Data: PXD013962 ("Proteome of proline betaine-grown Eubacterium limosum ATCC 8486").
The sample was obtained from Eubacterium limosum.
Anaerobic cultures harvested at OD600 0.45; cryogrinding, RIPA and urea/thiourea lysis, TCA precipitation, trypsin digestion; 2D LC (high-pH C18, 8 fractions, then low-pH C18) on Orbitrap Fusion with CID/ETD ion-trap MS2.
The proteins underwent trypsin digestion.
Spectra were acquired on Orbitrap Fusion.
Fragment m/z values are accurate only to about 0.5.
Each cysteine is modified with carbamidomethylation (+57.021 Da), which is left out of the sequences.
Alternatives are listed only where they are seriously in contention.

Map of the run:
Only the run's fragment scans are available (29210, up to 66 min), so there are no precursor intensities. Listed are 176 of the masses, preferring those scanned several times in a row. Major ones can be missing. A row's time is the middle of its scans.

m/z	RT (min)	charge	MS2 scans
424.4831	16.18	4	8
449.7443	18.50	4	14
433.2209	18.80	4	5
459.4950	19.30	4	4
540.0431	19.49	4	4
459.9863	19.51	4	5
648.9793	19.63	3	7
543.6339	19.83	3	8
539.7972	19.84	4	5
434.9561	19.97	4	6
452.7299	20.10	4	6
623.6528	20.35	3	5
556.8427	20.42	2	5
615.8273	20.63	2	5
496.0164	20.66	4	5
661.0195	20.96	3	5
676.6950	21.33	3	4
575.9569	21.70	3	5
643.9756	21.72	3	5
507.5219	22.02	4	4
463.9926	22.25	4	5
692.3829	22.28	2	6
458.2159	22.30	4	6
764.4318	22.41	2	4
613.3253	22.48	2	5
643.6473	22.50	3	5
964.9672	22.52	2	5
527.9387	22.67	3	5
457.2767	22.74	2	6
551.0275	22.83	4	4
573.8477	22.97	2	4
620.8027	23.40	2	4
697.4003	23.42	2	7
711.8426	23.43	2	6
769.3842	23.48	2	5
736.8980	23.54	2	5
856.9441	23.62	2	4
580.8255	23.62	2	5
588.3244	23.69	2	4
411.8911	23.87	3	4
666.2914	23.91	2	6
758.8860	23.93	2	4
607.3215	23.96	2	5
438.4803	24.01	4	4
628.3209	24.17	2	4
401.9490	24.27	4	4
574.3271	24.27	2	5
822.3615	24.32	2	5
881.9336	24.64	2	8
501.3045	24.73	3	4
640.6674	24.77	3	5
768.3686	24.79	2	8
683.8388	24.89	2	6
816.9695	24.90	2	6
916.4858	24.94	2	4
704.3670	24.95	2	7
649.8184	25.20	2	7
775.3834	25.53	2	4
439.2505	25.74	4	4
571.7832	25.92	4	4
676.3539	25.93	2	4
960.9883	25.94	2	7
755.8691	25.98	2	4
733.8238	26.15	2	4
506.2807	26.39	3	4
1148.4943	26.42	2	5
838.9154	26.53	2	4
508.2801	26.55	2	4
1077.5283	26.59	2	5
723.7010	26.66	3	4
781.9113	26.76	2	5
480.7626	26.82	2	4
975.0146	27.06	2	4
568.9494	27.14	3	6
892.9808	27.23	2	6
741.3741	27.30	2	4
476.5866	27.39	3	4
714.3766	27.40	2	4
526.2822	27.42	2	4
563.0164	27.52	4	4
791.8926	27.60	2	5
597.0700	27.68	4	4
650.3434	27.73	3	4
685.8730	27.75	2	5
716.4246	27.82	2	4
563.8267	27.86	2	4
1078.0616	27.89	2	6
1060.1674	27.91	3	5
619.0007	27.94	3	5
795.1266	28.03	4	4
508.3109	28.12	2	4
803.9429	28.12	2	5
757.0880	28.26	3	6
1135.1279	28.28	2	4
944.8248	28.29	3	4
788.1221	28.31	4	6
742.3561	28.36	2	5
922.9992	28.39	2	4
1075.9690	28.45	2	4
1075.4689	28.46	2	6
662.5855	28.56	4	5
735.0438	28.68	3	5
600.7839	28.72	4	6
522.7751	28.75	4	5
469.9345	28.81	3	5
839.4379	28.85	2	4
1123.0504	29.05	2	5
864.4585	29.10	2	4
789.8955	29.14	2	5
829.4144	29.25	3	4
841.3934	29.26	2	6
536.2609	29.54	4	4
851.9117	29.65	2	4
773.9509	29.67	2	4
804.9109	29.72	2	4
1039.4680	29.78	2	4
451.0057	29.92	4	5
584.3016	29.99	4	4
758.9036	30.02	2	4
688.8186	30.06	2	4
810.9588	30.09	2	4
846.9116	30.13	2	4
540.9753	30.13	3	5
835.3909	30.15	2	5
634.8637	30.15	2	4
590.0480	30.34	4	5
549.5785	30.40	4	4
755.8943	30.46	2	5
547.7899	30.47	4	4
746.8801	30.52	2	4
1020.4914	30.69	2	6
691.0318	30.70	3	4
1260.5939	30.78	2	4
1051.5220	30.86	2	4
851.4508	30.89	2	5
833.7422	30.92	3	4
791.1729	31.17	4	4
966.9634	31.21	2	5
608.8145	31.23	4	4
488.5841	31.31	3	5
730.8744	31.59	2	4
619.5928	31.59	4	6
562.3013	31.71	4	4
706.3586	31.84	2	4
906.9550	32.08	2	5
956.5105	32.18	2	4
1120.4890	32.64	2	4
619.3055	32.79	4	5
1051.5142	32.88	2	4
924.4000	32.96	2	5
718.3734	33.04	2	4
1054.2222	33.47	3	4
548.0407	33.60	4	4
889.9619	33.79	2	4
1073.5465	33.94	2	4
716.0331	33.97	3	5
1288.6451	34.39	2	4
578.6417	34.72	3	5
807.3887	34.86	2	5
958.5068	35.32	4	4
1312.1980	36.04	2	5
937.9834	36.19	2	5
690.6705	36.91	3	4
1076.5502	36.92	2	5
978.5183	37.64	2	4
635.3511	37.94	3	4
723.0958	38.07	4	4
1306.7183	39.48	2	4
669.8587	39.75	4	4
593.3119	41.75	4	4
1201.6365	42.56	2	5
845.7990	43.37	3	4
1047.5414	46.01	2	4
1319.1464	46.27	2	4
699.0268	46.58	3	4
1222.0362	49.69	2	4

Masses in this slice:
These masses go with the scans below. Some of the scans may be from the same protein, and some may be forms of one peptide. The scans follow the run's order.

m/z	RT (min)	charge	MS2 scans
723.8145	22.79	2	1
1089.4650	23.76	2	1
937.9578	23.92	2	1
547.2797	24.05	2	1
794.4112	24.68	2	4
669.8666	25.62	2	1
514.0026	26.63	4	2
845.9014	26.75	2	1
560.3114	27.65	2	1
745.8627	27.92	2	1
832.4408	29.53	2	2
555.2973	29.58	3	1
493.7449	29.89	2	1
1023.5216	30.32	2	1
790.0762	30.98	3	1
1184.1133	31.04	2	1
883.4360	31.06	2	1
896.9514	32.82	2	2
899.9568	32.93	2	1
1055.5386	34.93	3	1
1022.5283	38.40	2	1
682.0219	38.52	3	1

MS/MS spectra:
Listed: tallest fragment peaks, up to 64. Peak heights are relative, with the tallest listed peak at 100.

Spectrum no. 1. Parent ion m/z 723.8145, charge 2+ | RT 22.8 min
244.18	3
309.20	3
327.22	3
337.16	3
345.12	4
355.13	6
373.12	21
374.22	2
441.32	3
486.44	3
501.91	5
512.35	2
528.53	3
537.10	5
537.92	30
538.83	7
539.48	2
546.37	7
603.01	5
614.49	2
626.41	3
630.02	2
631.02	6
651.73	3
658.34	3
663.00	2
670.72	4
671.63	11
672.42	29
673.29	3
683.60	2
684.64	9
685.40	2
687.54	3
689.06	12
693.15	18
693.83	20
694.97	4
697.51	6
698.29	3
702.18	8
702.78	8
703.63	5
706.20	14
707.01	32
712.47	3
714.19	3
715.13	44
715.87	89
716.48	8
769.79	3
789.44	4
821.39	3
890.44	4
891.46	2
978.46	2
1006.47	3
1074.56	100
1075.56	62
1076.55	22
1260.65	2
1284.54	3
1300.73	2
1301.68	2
Suggested sequence: GEGEPSTYNAYMK
Estimated confidence: confident, 99%
Other candidates: nothing close
Protein: Fibronectin type III domain protein (B2M23_20125, A0AAC9QXT7)
Ion assignments:
* 244.18 = b3
* 345.12 = a4
* 355.13 = b4-H2O
* 373.12 = b4
* 374.22 = b4 iso1
* 441.32 = y3
* 512.35 = y4
* 537.92 = y9²⁺
* 626.41 = y5
* 658.34 = b7
* 715.13 = precursor-H2O²⁺
* 789.44 = y6
* 821.39 = b8
* 890.44 = y7
* 891.46 = y7 iso1
* 978.46 = a10
* 1006.47 = b10
* 1074.56 = y9
* 1075.56 = y9 iso1
* 1260.65 = y11

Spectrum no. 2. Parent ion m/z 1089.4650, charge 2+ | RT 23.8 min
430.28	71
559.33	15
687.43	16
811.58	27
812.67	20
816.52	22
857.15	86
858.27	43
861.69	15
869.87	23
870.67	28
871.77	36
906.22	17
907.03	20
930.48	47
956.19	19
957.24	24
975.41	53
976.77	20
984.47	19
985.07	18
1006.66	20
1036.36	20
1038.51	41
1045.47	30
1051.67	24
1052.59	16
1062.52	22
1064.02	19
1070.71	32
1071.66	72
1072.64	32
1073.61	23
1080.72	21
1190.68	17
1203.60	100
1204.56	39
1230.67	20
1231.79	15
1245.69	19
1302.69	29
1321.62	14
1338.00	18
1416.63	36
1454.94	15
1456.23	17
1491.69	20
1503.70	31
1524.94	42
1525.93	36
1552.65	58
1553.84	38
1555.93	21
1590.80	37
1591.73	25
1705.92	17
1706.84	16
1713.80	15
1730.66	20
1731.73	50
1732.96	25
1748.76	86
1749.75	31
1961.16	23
Suggested sequence: DSNGVDSSNVLCNEQEPDAK
Estimated confidence: confident, 99%
Other candidates: nothing close
Protein: Fibronectin type III domain protein (B2M23_20125, A0AAC9QXT7)
Ion assignments:
* 430.28 = y4
* 559.33 = y5
* 687.43 = y6
* 816.52 = y7
* 930.48 = y8
* 975.41 = b10
* 1080.72 = precursor-H2O²⁺
* 1203.60 = y10
* 1204.56 = y10 iso1
* 1302.69 = y11
* 1416.63 = y12
* 1491.69 = b14
* 1503.70 = y13
* 1590.80 = y14
* 1591.73 = y14 iso1
* 1705.92 = y15
* 1706.84 = y15 iso1
* 1730.66 = b16-H2O
* 1731.73 = b16-NH3
* 1748.76 = b16
* 1749.75 = b16 iso1

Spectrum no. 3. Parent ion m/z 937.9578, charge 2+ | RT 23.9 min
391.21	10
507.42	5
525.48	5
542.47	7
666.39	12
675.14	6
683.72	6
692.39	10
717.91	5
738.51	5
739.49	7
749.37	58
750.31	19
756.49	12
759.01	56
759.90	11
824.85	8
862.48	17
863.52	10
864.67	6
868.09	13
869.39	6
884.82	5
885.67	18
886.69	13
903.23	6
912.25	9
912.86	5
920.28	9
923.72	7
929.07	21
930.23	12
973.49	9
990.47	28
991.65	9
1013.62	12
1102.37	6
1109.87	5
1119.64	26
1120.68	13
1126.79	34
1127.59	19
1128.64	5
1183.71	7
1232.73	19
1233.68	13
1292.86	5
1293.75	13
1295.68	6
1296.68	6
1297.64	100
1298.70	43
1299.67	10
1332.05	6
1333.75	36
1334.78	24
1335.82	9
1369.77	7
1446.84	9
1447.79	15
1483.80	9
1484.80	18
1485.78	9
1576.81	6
Suggested sequence: GKNEITLEQIGGEDSER
Estimated confidence: confident, 99%
Other candidates: nothing close
Protein: Fibronectin type III domain protein (B2M23_20125, A0AAC9QXT7)
Ion assignments:
* 391.21 = y3
* 507.42 = b9²⁺
* 525.48 = b5-NH3
* 542.47 = b5
* 692.39 = y6
* 738.51 = b7-H2O
* 739.49 = b7-NH3
* 749.37 = y7
* 750.31 = y7 iso1
* 756.49 = b7
* 862.48 = y8
* 863.52 = y8 iso1
* 885.67 = b8
* 886.69 = b8 iso1
* 929.07 = precursor-H2O²⁺
* 973.49 = y9-NH3
* 990.47 = y9
* 991.65 = y9 iso1
* 1013.62 = b9
* 1119.64 = y10
* 1120.68 = y10 iso1
* 1126.79 = b10
* 1183.71 = b11
* 1232.73 = y11
* 1233.68 = y11 iso1
* 1333.75 = y12
* 1334.78 = y12 iso1
* 1369.77 = b13
* 1446.84 = y13
* 1484.80 = b14
* 1485.78 = b14 iso1

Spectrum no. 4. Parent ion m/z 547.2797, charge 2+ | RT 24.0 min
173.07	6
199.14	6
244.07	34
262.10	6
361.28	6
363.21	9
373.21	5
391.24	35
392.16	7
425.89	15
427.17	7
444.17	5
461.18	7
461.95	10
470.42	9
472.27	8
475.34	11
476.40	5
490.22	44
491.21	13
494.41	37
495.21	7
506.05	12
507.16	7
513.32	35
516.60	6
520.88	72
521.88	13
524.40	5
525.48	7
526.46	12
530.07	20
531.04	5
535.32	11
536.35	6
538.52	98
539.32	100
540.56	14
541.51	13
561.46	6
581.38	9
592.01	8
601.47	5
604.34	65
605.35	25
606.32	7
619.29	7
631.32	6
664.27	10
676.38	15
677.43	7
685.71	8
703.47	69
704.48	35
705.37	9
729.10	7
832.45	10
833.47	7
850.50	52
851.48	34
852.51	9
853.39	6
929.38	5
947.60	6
Suggested sequence: DGAFVENTIK
Estimated confidence: confident, 99%
Other candidates: nothing close
Protein: Fibronectin type III domain protein (B2M23_20125, A0AAC9QXT7)
Ion assignments:
* 173.07 = b2
* 244.07 = b3
* 361.28 = y3
* 363.21 = a4
* 373.21 = b4-H2O
* 391.24 = b4
* 392.16 = b4 iso1
* 425.89 = y7²⁺
* 472.27 = b5-H2O
* 475.34 = y4
* 490.22 = b5
* 491.21 = b5 iso1
* 538.52 = precursor-H2O²⁺
* 604.34 = y5
* 605.35 = y5 iso1
* 619.29 = b6
* 703.47 = y6
* 704.48 = y6 iso1
* 832.45 = y7-H2O
* 850.50 = y7
* 851.48 = y7 iso1
* 929.38 = b9-H2O
* 947.60 = b9

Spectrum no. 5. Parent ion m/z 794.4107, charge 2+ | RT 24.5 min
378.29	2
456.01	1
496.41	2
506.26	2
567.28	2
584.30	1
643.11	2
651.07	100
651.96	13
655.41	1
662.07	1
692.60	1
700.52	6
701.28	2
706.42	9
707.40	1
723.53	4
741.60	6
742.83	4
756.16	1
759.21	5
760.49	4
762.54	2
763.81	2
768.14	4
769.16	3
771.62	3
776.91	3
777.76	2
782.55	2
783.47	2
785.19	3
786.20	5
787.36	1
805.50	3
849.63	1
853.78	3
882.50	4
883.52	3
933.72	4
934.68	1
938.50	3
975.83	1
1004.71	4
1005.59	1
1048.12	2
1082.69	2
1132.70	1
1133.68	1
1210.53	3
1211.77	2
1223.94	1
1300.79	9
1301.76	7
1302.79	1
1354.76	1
Suggested sequence: GMVPAQAQVSLQGSSK
Estimated confidence: confident, 99%
Other candidates: nothing close
Protein: Fibronectin type III domain protein (B2M23_20125, A0AAC9QXT7)
Ion assignments:
* 506.26 = y5
* 651.07 = y13²⁺
* 700.52 = y14²⁺
* 706.42 = y7
* 707.40 = y7 iso1
* 805.50 = y8
* 882.50 = b9
* 933.72 = y9
* 934.68 = y9 iso1
* 1004.71 = y10
* 1005.59 = y10 iso1
* 1082.69 = b11
* 1210.53 = b12
* 1300.79 = y13
* 1301.76 = y13 iso1

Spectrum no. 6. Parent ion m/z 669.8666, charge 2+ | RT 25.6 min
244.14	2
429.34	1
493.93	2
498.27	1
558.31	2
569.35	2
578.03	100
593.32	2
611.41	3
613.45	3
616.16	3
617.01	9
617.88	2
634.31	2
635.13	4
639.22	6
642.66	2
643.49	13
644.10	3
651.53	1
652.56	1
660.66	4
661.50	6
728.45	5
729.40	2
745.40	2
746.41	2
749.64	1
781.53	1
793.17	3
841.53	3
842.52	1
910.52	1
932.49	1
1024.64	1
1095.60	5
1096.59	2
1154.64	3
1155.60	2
Suggested sequence: IAPSELGLENAPK
Estimated confidence: confident, 99%
Other candidates: nothing close
Protein: Fibronectin type III domain protein (B2M23_20125, A0AAC9QXT7)
Ion assignments:
* 558.31 = y5
* 578.03 = y11²⁺
* 593.32 = b6-H2O
* 611.41 = b6
* 613.45 = y12²⁺
* 728.45 = y7
* 729.40 = y7 iso1
* 841.53 = y8
* 842.52 = y8 iso1
* 910.52 = b9
* 1095.60 = b11
* 1096.59 = b11 iso1
* 1154.64 = y11
* 1155.60 = y11 iso1

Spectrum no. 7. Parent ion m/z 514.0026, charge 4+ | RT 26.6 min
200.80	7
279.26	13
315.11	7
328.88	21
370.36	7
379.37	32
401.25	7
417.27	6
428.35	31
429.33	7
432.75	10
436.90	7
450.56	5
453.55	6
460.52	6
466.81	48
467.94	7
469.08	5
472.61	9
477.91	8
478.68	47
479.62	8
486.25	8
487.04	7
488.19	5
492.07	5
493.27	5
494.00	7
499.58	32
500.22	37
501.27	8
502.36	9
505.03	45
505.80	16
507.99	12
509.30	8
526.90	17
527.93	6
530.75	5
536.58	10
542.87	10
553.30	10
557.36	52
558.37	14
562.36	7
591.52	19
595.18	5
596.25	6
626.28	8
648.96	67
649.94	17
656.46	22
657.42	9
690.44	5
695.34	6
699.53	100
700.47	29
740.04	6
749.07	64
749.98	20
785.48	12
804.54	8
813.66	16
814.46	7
Suggested sequence: RGTIEVTDEFEEIHSYK
Estimated confidence: confident, 99%
Other candidates: nothing close
Protein: Fibronectin type III domain protein (B2M23_20125, A0AAC9QXT7)
Ion assignments:
* 279.26 = b5²⁺
* 315.11 = b3
* 328.88 = b6²⁺
* 379.37 = b7²⁺
* 428.35 = b4
* 429.33 = b4 iso1
* 436.90 = b8²⁺
* 466.81 = y11³⁺
* 526.90 = y8²⁺
* 542.87 = y13³⁺
* 553.30 = b14³⁺
* 557.36 = b5
* 558.37 = b5 iso1
* 591.52 = y9²⁺
* 648.96 = y10²⁺
* 656.46 = b6
* 657.42 = b6 iso1
* 699.53 = y11²⁺
* 749.07 = y12²⁺
* 813.66 = y13²⁺

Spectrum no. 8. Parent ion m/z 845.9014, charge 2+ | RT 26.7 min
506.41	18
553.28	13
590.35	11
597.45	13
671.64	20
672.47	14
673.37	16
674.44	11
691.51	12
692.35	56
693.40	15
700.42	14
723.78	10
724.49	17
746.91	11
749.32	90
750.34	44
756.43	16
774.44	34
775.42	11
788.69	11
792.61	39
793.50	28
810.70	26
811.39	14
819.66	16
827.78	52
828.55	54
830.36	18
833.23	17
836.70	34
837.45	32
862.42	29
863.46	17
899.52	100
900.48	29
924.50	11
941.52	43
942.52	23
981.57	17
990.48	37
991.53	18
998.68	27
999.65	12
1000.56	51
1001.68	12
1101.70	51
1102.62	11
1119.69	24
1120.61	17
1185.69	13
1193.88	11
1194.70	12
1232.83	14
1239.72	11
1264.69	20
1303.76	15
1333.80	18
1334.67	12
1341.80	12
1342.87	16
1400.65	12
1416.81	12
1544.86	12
Suggested sequence: NEITLEQIGGEDSER at M+1
Estimated confidence: confident, 99%
Other candidates: nothing close
Protein: Fibronectin type III domain protein (B2M23_20125, A0AAC9QXT7)
Ion assignments:
* 506.41 = y4
* 553.28 = b5-H2O
* 692.35 = y6
* 693.40 = y6 iso1
* 700.42 = b6
* 749.32 = y7
* 750.34 = y7 iso1
* 788.69 = y14²⁺
* 811.39 = b7-NH3
* 828.55 = b7
* 836.70 = precursor-H2O²⁺
* 862.42 = y8
* 863.46 = y8 iso1
* 924.50 = b8-NH3
* 941.52 = b8
* 942.52 = b8 iso1
* 981.57 = b9-NH3
* 990.48 = y9
* 991.53 = y9 iso1
* 998.68 = b9
* 999.65 = b9 iso1
* 1119.69 = y10
* 1120.61 = y10 iso1
* 1333.80 = y12
* 1334.67 = y12 iso1

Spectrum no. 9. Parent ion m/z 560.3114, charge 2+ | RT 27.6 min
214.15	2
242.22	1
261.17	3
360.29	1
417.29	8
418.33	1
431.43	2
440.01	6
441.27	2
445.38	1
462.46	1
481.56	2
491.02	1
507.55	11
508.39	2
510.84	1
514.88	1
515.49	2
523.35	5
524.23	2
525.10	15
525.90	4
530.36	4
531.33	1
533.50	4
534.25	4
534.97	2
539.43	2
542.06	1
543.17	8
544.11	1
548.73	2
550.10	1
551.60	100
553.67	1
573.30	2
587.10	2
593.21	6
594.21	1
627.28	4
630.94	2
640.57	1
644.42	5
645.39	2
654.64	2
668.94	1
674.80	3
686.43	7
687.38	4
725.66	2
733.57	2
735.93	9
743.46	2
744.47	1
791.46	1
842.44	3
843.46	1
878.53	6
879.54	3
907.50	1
Suggested sequence: QISFNLGVNK
Estimated confidence: confident, 99%
Other candidates: nothing close
Protein: Fibronectin type III domain protein (B2M23_20125, A0AAC9QXT7)
Ion assignments:
* 261.17 = y2
* 417.29 = y4
* 418.33 = y4 iso1
* 440.01 = y8²⁺
* 530.36 = y5
* 531.33 = y5 iso1
* 551.60 = precursor-H2O²⁺
* 644.42 = y6
* 645.39 = y6 iso1
* 686.43 = b6-NH3
* 687.38 = b6-NH3 iso1
* 842.44 = b8-NH3
* 843.46 = b8-NH3 iso1
* 878.53 = y8
* 879.54 = y8 iso1

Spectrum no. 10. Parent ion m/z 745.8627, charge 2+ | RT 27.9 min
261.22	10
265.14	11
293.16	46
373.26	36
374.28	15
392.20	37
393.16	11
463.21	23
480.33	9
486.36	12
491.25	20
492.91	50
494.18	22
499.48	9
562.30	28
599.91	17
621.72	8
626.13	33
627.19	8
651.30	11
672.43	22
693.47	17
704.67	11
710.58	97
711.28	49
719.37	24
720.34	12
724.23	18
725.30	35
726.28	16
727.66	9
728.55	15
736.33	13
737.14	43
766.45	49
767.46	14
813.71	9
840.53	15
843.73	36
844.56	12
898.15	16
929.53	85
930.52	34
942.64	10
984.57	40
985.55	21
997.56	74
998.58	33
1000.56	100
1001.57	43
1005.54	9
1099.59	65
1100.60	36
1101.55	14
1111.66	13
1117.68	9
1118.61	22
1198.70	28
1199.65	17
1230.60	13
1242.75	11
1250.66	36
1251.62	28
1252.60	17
Suggested sequence: YEVVAYDNYLNK
Estimated confidence: confident, 99%
Other candidates: nothing close
Protein: Fibronectin type III domain protein (B2M23_20125, A0AAC9QXT7)
Ion assignments:
* 261.22 = y2
* 265.14 = a2
* 293.16 = b2
* 392.20 = b3
* 393.16 = b3 iso1
* 463.21 = a4
* 491.25 = b4
* 562.30 = b5
* 599.91 = y10²⁺
* 651.30 = y5
* 725.30 = b6
* 726.28 = b6 iso1
* 737.14 = precursor-H2O²⁺
* 766.45 = y6
* 767.46 = y6 iso1
* 840.53 = b7
* 929.53 = y7
* 930.52 = y7 iso1
* 1000.56 = y8
* 1001.57 = y8 iso1
* 1099.59 = y9
* 1100.60 = y9 iso1
* 1198.70 = y10
* 1199.65 = y10 iso1
* 1230.60 = b10

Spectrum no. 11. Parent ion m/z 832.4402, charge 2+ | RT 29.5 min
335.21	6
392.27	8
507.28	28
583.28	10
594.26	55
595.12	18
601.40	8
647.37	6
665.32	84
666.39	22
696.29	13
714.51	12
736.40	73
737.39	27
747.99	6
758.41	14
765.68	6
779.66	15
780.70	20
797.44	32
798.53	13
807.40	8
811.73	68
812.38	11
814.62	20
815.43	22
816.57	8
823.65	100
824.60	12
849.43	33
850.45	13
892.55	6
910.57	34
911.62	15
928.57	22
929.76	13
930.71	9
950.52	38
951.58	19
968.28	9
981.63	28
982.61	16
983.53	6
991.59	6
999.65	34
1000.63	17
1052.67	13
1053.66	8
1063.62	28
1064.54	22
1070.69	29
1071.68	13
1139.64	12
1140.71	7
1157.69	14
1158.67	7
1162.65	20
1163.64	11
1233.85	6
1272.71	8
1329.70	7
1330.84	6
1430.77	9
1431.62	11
Suggested sequence: LSETAVLTLAASDGTSK
Estimated confidence: confident, 99%
Other candidates: nothing close
Protein: Fibronectin type III domain protein (B2M23_20125, A0AAC9QXT7)
Ion assignments:
* 335.21 = y3
* 392.27 = y4
* 507.28 = y5
* 583.28 = b6-H2O
* 594.26 = y6
* 595.12 = y6 iso1
* 601.40 = b6
* 647.37 = y7-H2O
* 665.32 = y7
* 666.39 = y7 iso1
* 714.51 = b7
* 736.40 = y8
* 737.39 = y8 iso1
* 797.44 = b8-H2O
* 798.53 = b8-H2O iso1
* 815.43 = b8
* 816.57 = b8 iso1
* 823.65 = precursor-H2O²⁺
* 849.43 = y9
* 850.45 = y9 iso1
* 910.57 = b9-H2O
* 911.62 = b9-H2O iso1
* 928.57 = b9
* 929.76 = b9 iso1
* 950.52 = y10
* 951.58 = y10 iso1
* 981.63 = b10-H2O
* 982.61 = b10-H2O iso1
* 999.65 = b10
* 1000.63 = b10 iso1
* 1052.67 = b11-H2O
* 1063.62 = y11
* 1064.54 = y11 iso1
* 1070.69 = b11
* 1071.68 = b11 iso1
* 1139.64 = b12-H2O
* 1140.71 = b12-H2O iso1
* 1157.69 = b12
* 1158.67 = b12 iso1
* 1162.65 = y12
* 1163.64 = y12 iso1
* 1233.85 = y13
* 1272.71 = b13
* 1329.70 = b14
* 1330.84 = b14 iso1
* 1430.77 = b15

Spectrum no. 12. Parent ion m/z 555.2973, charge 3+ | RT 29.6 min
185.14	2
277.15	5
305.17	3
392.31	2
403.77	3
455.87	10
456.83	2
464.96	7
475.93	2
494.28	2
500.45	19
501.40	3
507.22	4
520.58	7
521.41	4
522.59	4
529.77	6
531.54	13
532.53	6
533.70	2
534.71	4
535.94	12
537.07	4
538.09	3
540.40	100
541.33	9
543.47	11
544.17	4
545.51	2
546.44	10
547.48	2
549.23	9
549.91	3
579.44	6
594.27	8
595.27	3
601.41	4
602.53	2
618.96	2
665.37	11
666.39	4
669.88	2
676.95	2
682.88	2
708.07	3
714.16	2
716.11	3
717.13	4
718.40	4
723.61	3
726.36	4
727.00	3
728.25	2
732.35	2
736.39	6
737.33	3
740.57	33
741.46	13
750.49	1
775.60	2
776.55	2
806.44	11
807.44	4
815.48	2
The same neutral mass as scan 11, in a different charge state and at about the same time. Recurring here: that scan's b6, b8, y4, y5, y6, y7 and y8.
Suggested sequence: LSETAVLTLAASDGTSK
Estimated confidence: probable, 90%
Other candidates: nothing close
Protein: Fibronectin type III domain protein (B2M23_20125, A0AAC9QXT7)
Ion assignments:
* 392.31 = y4
* 455.87 = b9-H2O²⁺
* 500.45 = b10²⁺
* 507.22 = y5
* 535.94 = b11²⁺
* 594.27 = y6
* 595.27 = y6 iso1
* 601.41 = b6
* 602.53 = b6 iso1
* 665.37 = y7
* 666.39 = y7 iso1
* 736.39 = y8
* 737.33 = y8 iso1
* 815.48 = b8

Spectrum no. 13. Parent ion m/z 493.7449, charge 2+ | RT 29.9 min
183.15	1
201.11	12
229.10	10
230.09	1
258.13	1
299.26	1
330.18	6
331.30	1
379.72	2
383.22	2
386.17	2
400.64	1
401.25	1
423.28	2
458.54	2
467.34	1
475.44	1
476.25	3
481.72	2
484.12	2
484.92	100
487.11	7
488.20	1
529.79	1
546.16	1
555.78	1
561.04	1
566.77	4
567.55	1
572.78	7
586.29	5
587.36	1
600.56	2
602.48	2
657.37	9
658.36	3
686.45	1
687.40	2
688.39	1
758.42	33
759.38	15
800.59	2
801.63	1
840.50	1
Suggested sequence: DLTAYFEK
Estimated confidence: confident, 99%
Other candidates: nothing close
Protein: Fibronectin type III domain protein (B2M23_20125, A0AAC9QXT7)
Ion assignments:
* 201.11 = a2
* 229.10 = b2
* 330.18 = b3
* 383.22 = b4-H2O
* 484.92 = precursor-H2O²⁺
* 586.29 = y4
* 587.36 = y4 iso1
* 657.37 = y5
* 658.36 = y5 iso1
* 758.42 = y6
* 759.38 = y6 iso1

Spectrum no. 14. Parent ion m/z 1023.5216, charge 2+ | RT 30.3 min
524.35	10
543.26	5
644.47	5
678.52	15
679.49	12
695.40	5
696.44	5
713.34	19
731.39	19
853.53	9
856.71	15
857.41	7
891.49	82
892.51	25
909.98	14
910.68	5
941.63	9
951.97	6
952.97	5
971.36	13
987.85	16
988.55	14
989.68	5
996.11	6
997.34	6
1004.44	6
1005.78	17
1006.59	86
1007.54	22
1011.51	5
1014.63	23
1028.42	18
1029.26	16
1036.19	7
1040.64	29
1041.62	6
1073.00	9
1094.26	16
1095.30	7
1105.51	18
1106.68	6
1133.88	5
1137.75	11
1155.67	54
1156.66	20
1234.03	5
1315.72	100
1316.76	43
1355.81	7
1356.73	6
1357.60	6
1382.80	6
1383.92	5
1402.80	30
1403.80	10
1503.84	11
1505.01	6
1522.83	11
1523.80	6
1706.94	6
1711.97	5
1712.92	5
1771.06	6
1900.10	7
Suggested sequence: VQISDTSPIVDPGNVTFEK
Estimated confidence: confident, 99%
Other candidates: nothing close
Protein: Fibronectin type III domain protein (B2M23_20125, A0AAC9QXT7)
Ion assignments:
* 524.35 = y4
* 543.26 = b5
* 644.47 = b6
* 713.34 = b7-H2O
* 731.39 = b7
* 853.53 = y16²⁺
* 891.49 = y8
* 892.51 = y8 iso1
* 909.98 = y17²⁺
* 941.63 = b9
* 988.55 = y9-H2O
* 989.68 = y9-H2O iso1
* 1006.59 = y9
* 1007.54 = y9 iso1
* 1014.63 = precursor-H2O²⁺
* 1040.64 = b10
* 1041.62 = b10 iso1
* 1105.51 = y10
* 1106.68 = y10 iso1
* 1137.75 = b11-H2O
* 1155.67 = b11
* 1156.66 = b11 iso1
* 1315.72 = y12
* 1316.76 = y12 iso1
* 1402.80 = y13
* 1403.80 = y13 iso1
* 1503.84 = y14
* 1505.01 = y14 iso1
* 1522.83 = b15
* 1523.80 = b15 iso1
* 1771.06 = b17
* 1900.10 = b18

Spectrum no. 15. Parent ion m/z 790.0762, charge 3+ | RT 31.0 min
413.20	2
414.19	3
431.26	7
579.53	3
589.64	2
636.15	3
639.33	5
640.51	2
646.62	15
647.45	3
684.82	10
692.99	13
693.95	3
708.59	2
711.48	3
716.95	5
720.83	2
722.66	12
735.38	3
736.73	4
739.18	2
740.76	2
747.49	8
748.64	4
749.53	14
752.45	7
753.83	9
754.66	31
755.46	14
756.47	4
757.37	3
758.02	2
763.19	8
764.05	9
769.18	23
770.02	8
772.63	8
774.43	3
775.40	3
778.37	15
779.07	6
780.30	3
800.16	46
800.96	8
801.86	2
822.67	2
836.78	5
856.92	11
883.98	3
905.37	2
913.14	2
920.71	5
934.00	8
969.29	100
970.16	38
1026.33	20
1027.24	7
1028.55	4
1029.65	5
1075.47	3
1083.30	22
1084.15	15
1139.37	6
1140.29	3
Suggested sequence: TTNNPQITINLHENMPVVGFK at M+1
Estimated confidence: confident, 98%
Other candidates: nothing close
Protein: Fibronectin type III domain protein (B2M23_20125, A0AAC9QXT7)
Ion assignments:
* 413.20 = b4-H2O
* 414.19 = b4-NH3
* 431.26 = b4
* 579.53 = y10²⁺
* 646.62 = y17³⁺ or y6
* 692.99 = y12²⁺
* 722.66 = y19³⁺
* 749.53 = y13²⁺
* 769.18 = b7
* 770.02 = b7 iso1
* 800.16 = y14²⁺
* 856.92 = y15²⁺
* 920.71 = y16²⁺
* 969.29 = y17²⁺
* 1026.33 = y18²⁺
* 1083.30 = y19²⁺

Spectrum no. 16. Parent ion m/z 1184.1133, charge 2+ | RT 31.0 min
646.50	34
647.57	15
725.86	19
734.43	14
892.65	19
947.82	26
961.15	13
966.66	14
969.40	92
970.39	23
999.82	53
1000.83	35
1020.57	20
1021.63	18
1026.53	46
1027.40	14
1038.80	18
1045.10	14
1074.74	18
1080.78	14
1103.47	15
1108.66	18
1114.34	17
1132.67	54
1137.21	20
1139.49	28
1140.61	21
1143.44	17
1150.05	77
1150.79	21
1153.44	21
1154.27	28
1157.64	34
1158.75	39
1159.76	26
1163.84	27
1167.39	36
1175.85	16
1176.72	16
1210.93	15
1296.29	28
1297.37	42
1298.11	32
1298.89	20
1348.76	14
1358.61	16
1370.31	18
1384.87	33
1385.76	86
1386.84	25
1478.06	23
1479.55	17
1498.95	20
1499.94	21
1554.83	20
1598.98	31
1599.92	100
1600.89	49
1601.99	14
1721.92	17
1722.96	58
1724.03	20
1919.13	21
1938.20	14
Suggested sequence: TTNNPQITINLHENMPVVGFK
Estimated confidence: probable, 90%
Other candidates: nothing close
Protein: Fibronectin type III domain protein (B2M23_20125, A0AAC9QXT7)
Ion assignments:
* 646.50 = y6
* 647.57 = y6 iso1
* 966.66 = b9-NH3
* 969.40 = y17²⁺
* 1020.57 = y9
* 1026.53 = y18²⁺
* 1080.78 = b10-NH3
* 1157.64 = y10
* 1210.93 = b11
* 1384.87 = y12
* 1598.98 = y14
* 1721.92 = b15
* 1919.13 = y17-H2O

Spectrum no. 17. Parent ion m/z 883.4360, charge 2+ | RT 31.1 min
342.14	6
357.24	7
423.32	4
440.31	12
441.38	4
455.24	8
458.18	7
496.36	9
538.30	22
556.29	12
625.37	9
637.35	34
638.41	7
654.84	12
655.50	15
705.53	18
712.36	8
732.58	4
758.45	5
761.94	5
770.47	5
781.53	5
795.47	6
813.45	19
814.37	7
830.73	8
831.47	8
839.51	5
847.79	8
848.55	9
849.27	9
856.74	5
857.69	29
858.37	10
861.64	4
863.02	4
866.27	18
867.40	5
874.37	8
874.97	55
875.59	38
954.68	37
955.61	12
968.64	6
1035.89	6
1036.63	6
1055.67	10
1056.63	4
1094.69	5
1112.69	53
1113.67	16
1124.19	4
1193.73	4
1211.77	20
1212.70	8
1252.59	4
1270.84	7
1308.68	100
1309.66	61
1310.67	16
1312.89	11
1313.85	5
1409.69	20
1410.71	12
Suggested sequence: WGLTPNEETIEYVSK
Estimated confidence: confident, 99%
Other candidates: nothing close
Protein: Fibronectin type III domain protein (B2M23_20125, A0AAC9QXT7)
Ion assignments:
* 357.24 = b3
* 440.31 = b4-H2O
* 441.38 = b4-H2O iso1
* 458.18 = b4
* 496.36 = y4
* 538.30 = b5-NH3
* 625.37 = y5
* 654.84 = y11²⁺
* 705.53 = y12²⁺
* 761.94 = y13²⁺
* 770.47 = a7
* 839.51 = y7
* 968.64 = y8
* 1193.73 = y10-H2O
* 1211.77 = y10
* 1212.70 = y10 iso1
* 1252.59 = b11-H2O
* 1308.68 = y11
* 1309.66 = y11 iso1
* 1409.69 = y12
* 1410.71 = y12 iso1

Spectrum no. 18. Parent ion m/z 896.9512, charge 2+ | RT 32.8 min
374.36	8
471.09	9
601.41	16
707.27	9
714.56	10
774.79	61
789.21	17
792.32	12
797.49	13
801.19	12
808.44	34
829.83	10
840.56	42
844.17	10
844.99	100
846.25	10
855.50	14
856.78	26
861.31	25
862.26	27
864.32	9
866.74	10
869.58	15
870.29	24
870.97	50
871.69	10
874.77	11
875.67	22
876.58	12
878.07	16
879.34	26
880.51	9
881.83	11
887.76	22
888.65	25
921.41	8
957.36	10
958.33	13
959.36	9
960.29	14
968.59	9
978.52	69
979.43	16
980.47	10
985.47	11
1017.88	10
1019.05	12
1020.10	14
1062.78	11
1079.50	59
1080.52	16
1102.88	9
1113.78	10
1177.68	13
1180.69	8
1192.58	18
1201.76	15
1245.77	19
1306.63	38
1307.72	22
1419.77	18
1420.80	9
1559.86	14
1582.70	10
Suggested sequence: IPYLNLTGITDENDSK
Estimated confidence: confident, 99%
Other candidates: nothing close
Protein: Fibronectin type III domain protein (B2M23_20125, A0AAC9QXT7)
Ion assignments:
* 374.36 = b3
* 601.41 = b5
* 707.27 = y6
* 714.56 = b6
* 797.49 = b7-H2O
* 808.44 = y7
* 840.56 = y15²⁺
* 855.50 = b8-NH3
* 921.41 = y8
* 968.59 = b9-NH3
* 978.52 = y9
* 979.43 = y9 iso1
* 1079.50 = y10
* 1080.52 = y10 iso1
* 1192.58 = y11
* 1201.76 = b11
* 1306.63 = y12
* 1307.72 = y12 iso1
* 1419.77 = y13
* 1420.80 = y13 iso1
* 1559.86 = b14
* 1582.70 = y14

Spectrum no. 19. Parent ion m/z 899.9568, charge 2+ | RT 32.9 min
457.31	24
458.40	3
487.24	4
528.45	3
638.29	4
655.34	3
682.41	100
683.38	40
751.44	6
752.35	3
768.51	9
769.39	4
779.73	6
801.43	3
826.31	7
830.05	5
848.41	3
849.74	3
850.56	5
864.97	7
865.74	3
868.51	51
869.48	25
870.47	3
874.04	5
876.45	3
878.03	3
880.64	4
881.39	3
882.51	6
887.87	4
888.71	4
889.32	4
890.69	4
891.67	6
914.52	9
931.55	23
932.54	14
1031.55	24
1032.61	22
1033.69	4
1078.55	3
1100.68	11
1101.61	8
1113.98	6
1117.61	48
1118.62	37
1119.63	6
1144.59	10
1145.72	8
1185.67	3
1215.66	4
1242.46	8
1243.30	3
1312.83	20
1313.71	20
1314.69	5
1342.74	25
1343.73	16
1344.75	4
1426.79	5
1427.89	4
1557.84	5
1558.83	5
Suggested sequence: IQMNPALYWPGAPNAR
Estimated confidence: confident, 99%
Other candidates: nothing close
Protein: Fibronectin type III domain protein (B2M23_20125, A0AAC9QXT7)
Ion assignments:
* 457.31 = y4
* 458.40 = y4 iso1
* 487.24 = b4
* 528.45 = y5
* 638.29 = b6-NH3
* 655.34 = b6
* 682.41 = y7
* 683.38 = y7 iso1
* 751.44 = b7-NH3
* 752.35 = b7-NH3 iso1
* 768.51 = b7
* 769.39 = b7 iso1
* 868.51 = y8
* 869.48 = y8 iso1
* 914.52 = b8-NH3
* 931.55 = b8
* 932.54 = b8 iso1
* 1031.55 = y9
* 1100.68 = b9-NH3
* 1101.61 = b9-NH3 iso1
* 1117.61 = b9
* 1118.62 = b9 iso1
* 1144.59 = y10
* 1145.72 = y10 iso1
* 1215.66 = y11
* 1312.83 = y12
* 1313.71 = y12 iso1
* 1342.74 = b12
* 1343.73 = b12 iso1
* 1426.79 = y13
* 1427.89 = y13 iso1
* 1557.84 = y14
* 1558.83 = y14 iso1

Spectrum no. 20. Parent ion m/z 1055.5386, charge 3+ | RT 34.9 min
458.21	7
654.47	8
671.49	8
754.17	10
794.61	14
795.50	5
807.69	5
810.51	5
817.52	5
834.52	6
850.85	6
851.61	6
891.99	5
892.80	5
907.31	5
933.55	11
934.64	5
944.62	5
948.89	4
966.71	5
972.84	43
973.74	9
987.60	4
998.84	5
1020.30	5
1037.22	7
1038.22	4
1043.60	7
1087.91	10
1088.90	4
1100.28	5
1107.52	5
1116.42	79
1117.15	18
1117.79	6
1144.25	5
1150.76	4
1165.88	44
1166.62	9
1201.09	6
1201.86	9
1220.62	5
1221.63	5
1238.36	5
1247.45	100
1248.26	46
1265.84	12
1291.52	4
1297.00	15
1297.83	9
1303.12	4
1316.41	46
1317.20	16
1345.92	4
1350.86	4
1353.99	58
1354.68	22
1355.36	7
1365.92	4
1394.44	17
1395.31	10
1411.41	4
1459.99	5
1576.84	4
Suggested sequence: AGDTINVYVGTEGSVLPQLVYTQYHPDVK at M+1
Estimated confidence: probable, 95%
Other candidates: nothing close
Protein: Fibronectin type III domain protein (B2M23_20125, A0AAC9QXT7)
Ion assignments:
* 654.47 = b7-NH3
* 671.49 = b7
* 794.61 = y13²⁺
* 834.52 = b8
* 933.55 = b9
* 934.64 = b9 iso1
* 972.84 = y17²⁺
* 987.60 = y8
* 1037.22 = y18²⁺
* 1087.91 = y19²⁺
* 1116.42 = y20²⁺
* 1150.76 = y9
* 1165.88 = y21²⁺
* 1220.62 = b12
* 1247.45 = y22²⁺
* 1297.00 = y23²⁺
* 1353.99 = y24²⁺ or b25²⁺
* 1459.99 = b27²⁺
* 1576.84 = b16

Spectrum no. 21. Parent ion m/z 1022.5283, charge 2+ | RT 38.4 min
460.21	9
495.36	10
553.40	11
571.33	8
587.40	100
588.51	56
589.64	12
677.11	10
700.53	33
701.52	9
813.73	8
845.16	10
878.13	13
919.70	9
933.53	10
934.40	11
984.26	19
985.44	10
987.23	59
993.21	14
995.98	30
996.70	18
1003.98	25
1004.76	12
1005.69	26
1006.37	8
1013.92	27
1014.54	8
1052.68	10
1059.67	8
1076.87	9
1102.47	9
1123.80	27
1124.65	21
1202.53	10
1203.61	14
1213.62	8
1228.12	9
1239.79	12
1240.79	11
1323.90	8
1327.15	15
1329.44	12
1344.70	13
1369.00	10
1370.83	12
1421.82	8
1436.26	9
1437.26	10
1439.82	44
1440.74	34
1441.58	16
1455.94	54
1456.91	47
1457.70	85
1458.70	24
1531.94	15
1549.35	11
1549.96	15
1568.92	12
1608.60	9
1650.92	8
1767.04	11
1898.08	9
Suggested sequence: EDGSSISEDTPLLIPLVMK
Estimated confidence: confident, 99%
Other candidates: nothing close
Protein: Fibronectin type III domain protein (B2M23_20125, A0AAC9QXT7)
Ion assignments:
* 571.33 = b6-H2O
* 587.40 = y5
* 700.53 = y6
* 701.52 = y6 iso1
* 813.73 = y7
* 1203.61 = a12
* 1213.62 = b12-H2O
* 1239.79 = y11
* 1240.79 = y11 iso1
* 1344.70 = b13
* 1369.00 = y12
* 1439.82 = b14-H2O
* 1440.74 = b14-H2O iso1
* 1455.94 = y13
* 1456.91 = y13 iso1
* 1457.70 = b14
* 1458.70 = b14 iso1
* 1568.92 = y14
* 1767.04 = b17
* 1898.08 = b18 or y18-NH3

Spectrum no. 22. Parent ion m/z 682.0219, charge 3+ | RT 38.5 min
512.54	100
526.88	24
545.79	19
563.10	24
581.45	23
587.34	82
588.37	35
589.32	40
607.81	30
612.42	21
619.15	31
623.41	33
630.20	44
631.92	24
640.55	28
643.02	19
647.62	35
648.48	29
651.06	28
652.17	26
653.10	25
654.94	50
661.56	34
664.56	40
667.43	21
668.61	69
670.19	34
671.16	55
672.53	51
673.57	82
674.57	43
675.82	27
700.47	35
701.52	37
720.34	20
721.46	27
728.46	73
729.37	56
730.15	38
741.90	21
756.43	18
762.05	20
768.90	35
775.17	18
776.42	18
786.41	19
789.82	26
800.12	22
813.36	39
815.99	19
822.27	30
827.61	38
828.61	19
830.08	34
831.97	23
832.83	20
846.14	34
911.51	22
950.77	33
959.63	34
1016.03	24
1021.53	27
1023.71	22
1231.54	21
The same neutral mass as scan 21, in a different charge state and at about the same time. Recurring here: that scan's y5, y6 and y7.
Suggested sequence: EDGSSISEDTPLLIPLVMK
Estimated confidence: probable, 90%
Other candidates: nothing close
Protein: Fibronectin type III domain protein (B2M23_20125, A0AAC9QXT7)
Ion assignments:
* 512.54 = y9²⁺
* 563.10 = y10²⁺
* 587.34 = y5
* 588.37 = y5 iso1
* 589.32 = b6
* 700.47 = y6
* 728.46 = y13²⁺
* 813.36 = y7
* 1021.53 = b10
* 1023.71 = y9
* 1231.54 = b12

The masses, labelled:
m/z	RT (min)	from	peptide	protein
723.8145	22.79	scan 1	GEGEPSTYNAYMK	Fibronectin type III domain protein (A0AAC9QXT7)
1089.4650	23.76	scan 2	DSNGVDSSNVLCNEQEPDAK	Fibronectin type III domain protein (A0AAC9QXT7)
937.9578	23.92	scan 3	GKNEITLEQIGGEDSER	Fibronectin type III domain protein (A0AAC9QXT7)
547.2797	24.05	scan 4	DGAFVENTIK	Fibronectin type III domain protein (A0AAC9QXT7)
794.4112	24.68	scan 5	GMVPAQAQVSLQGSSK	Fibronectin type III domain protein (A0AAC9QXT7)
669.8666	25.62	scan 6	IAPSELGLENAPK	Fibronectin type III domain protein (A0AAC9QXT7)
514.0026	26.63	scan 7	RGTIEVTDEFEEIHSYK	Fibronectin type III domain protein (A0AAC9QXT7)
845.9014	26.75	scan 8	NEITLEQIGGEDSER at M+1	Fibronectin type III domain protein (A0AAC9QXT7)
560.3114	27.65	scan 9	QISFNLGVNK	Fibronectin type III domain protein (A0AAC9QXT7)
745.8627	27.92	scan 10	YEVVAYDNYLNK	Fibronectin type III domain protein (A0AAC9QXT7)
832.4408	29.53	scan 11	LSETAVLTLAASDGTSK	Fibronectin type III domain protein (A0AAC9QXT7)
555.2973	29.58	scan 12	LSETAVLTLAASDGTSK	Fibronectin type III domain protein (A0AAC9QXT7)
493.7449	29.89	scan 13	DLTAYFEK	Fibronectin type III domain protein (A0AAC9QXT7)
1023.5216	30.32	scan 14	VQISDTSPIVDPGNVTFEK	Fibronectin type III domain protein (A0AAC9QXT7)
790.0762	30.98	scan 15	TTNNPQITINLHENMPVVGFK at M+1	Fibronectin type III domain protein (A0AAC9QXT7)
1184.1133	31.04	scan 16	TTNNPQITINLHENMPVVGFK	Fibronectin type III domain protein (A0AAC9QXT7)
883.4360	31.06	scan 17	WGLTPNEETIEYVSK	Fibronectin type III domain protein (A0AAC9QXT7)
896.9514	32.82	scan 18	IPYLNLTGITDENDSK	Fibronectin type III domain protein (A0AAC9QXT7)
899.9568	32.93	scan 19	IQMNPALYWPGAPNAR	Fibronectin type III domain protein (A0AAC9QXT7)
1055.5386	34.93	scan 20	AGDTINVYVGTEGSVLPQLVYTQYHPDVK at M+1	Fibronectin type III domain protein (A0AAC9QXT7)
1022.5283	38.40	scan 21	EDGSSISEDTPLLIPLVMK	Fibronectin type III domain protein (A0AAC9QXT7)
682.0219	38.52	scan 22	EDGSSISEDTPLLIPLVMK	Fibronectin type III domain protein (A0AAC9QXT7)

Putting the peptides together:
- Scans 1, 2, 3, 4, 5, 6, 7, 8, 9, 10, 11, 12, 13, 14, 15, 16, 17, 18, 19, 20, 21 and 22: 19 peptides of Fibronectin type III domain protein (B2M23_20125, A0AAC9QXT7). These scans cover residues 102-118, 149-168, 192-207, 275-293, 325-343, 353-382, 727-739, 785-800, 915-943, 955-971, 999-1014, 1292-1314, 1362-1371, 1410-1421, 1487-1507 and 1514-1523 of its 1745 residues.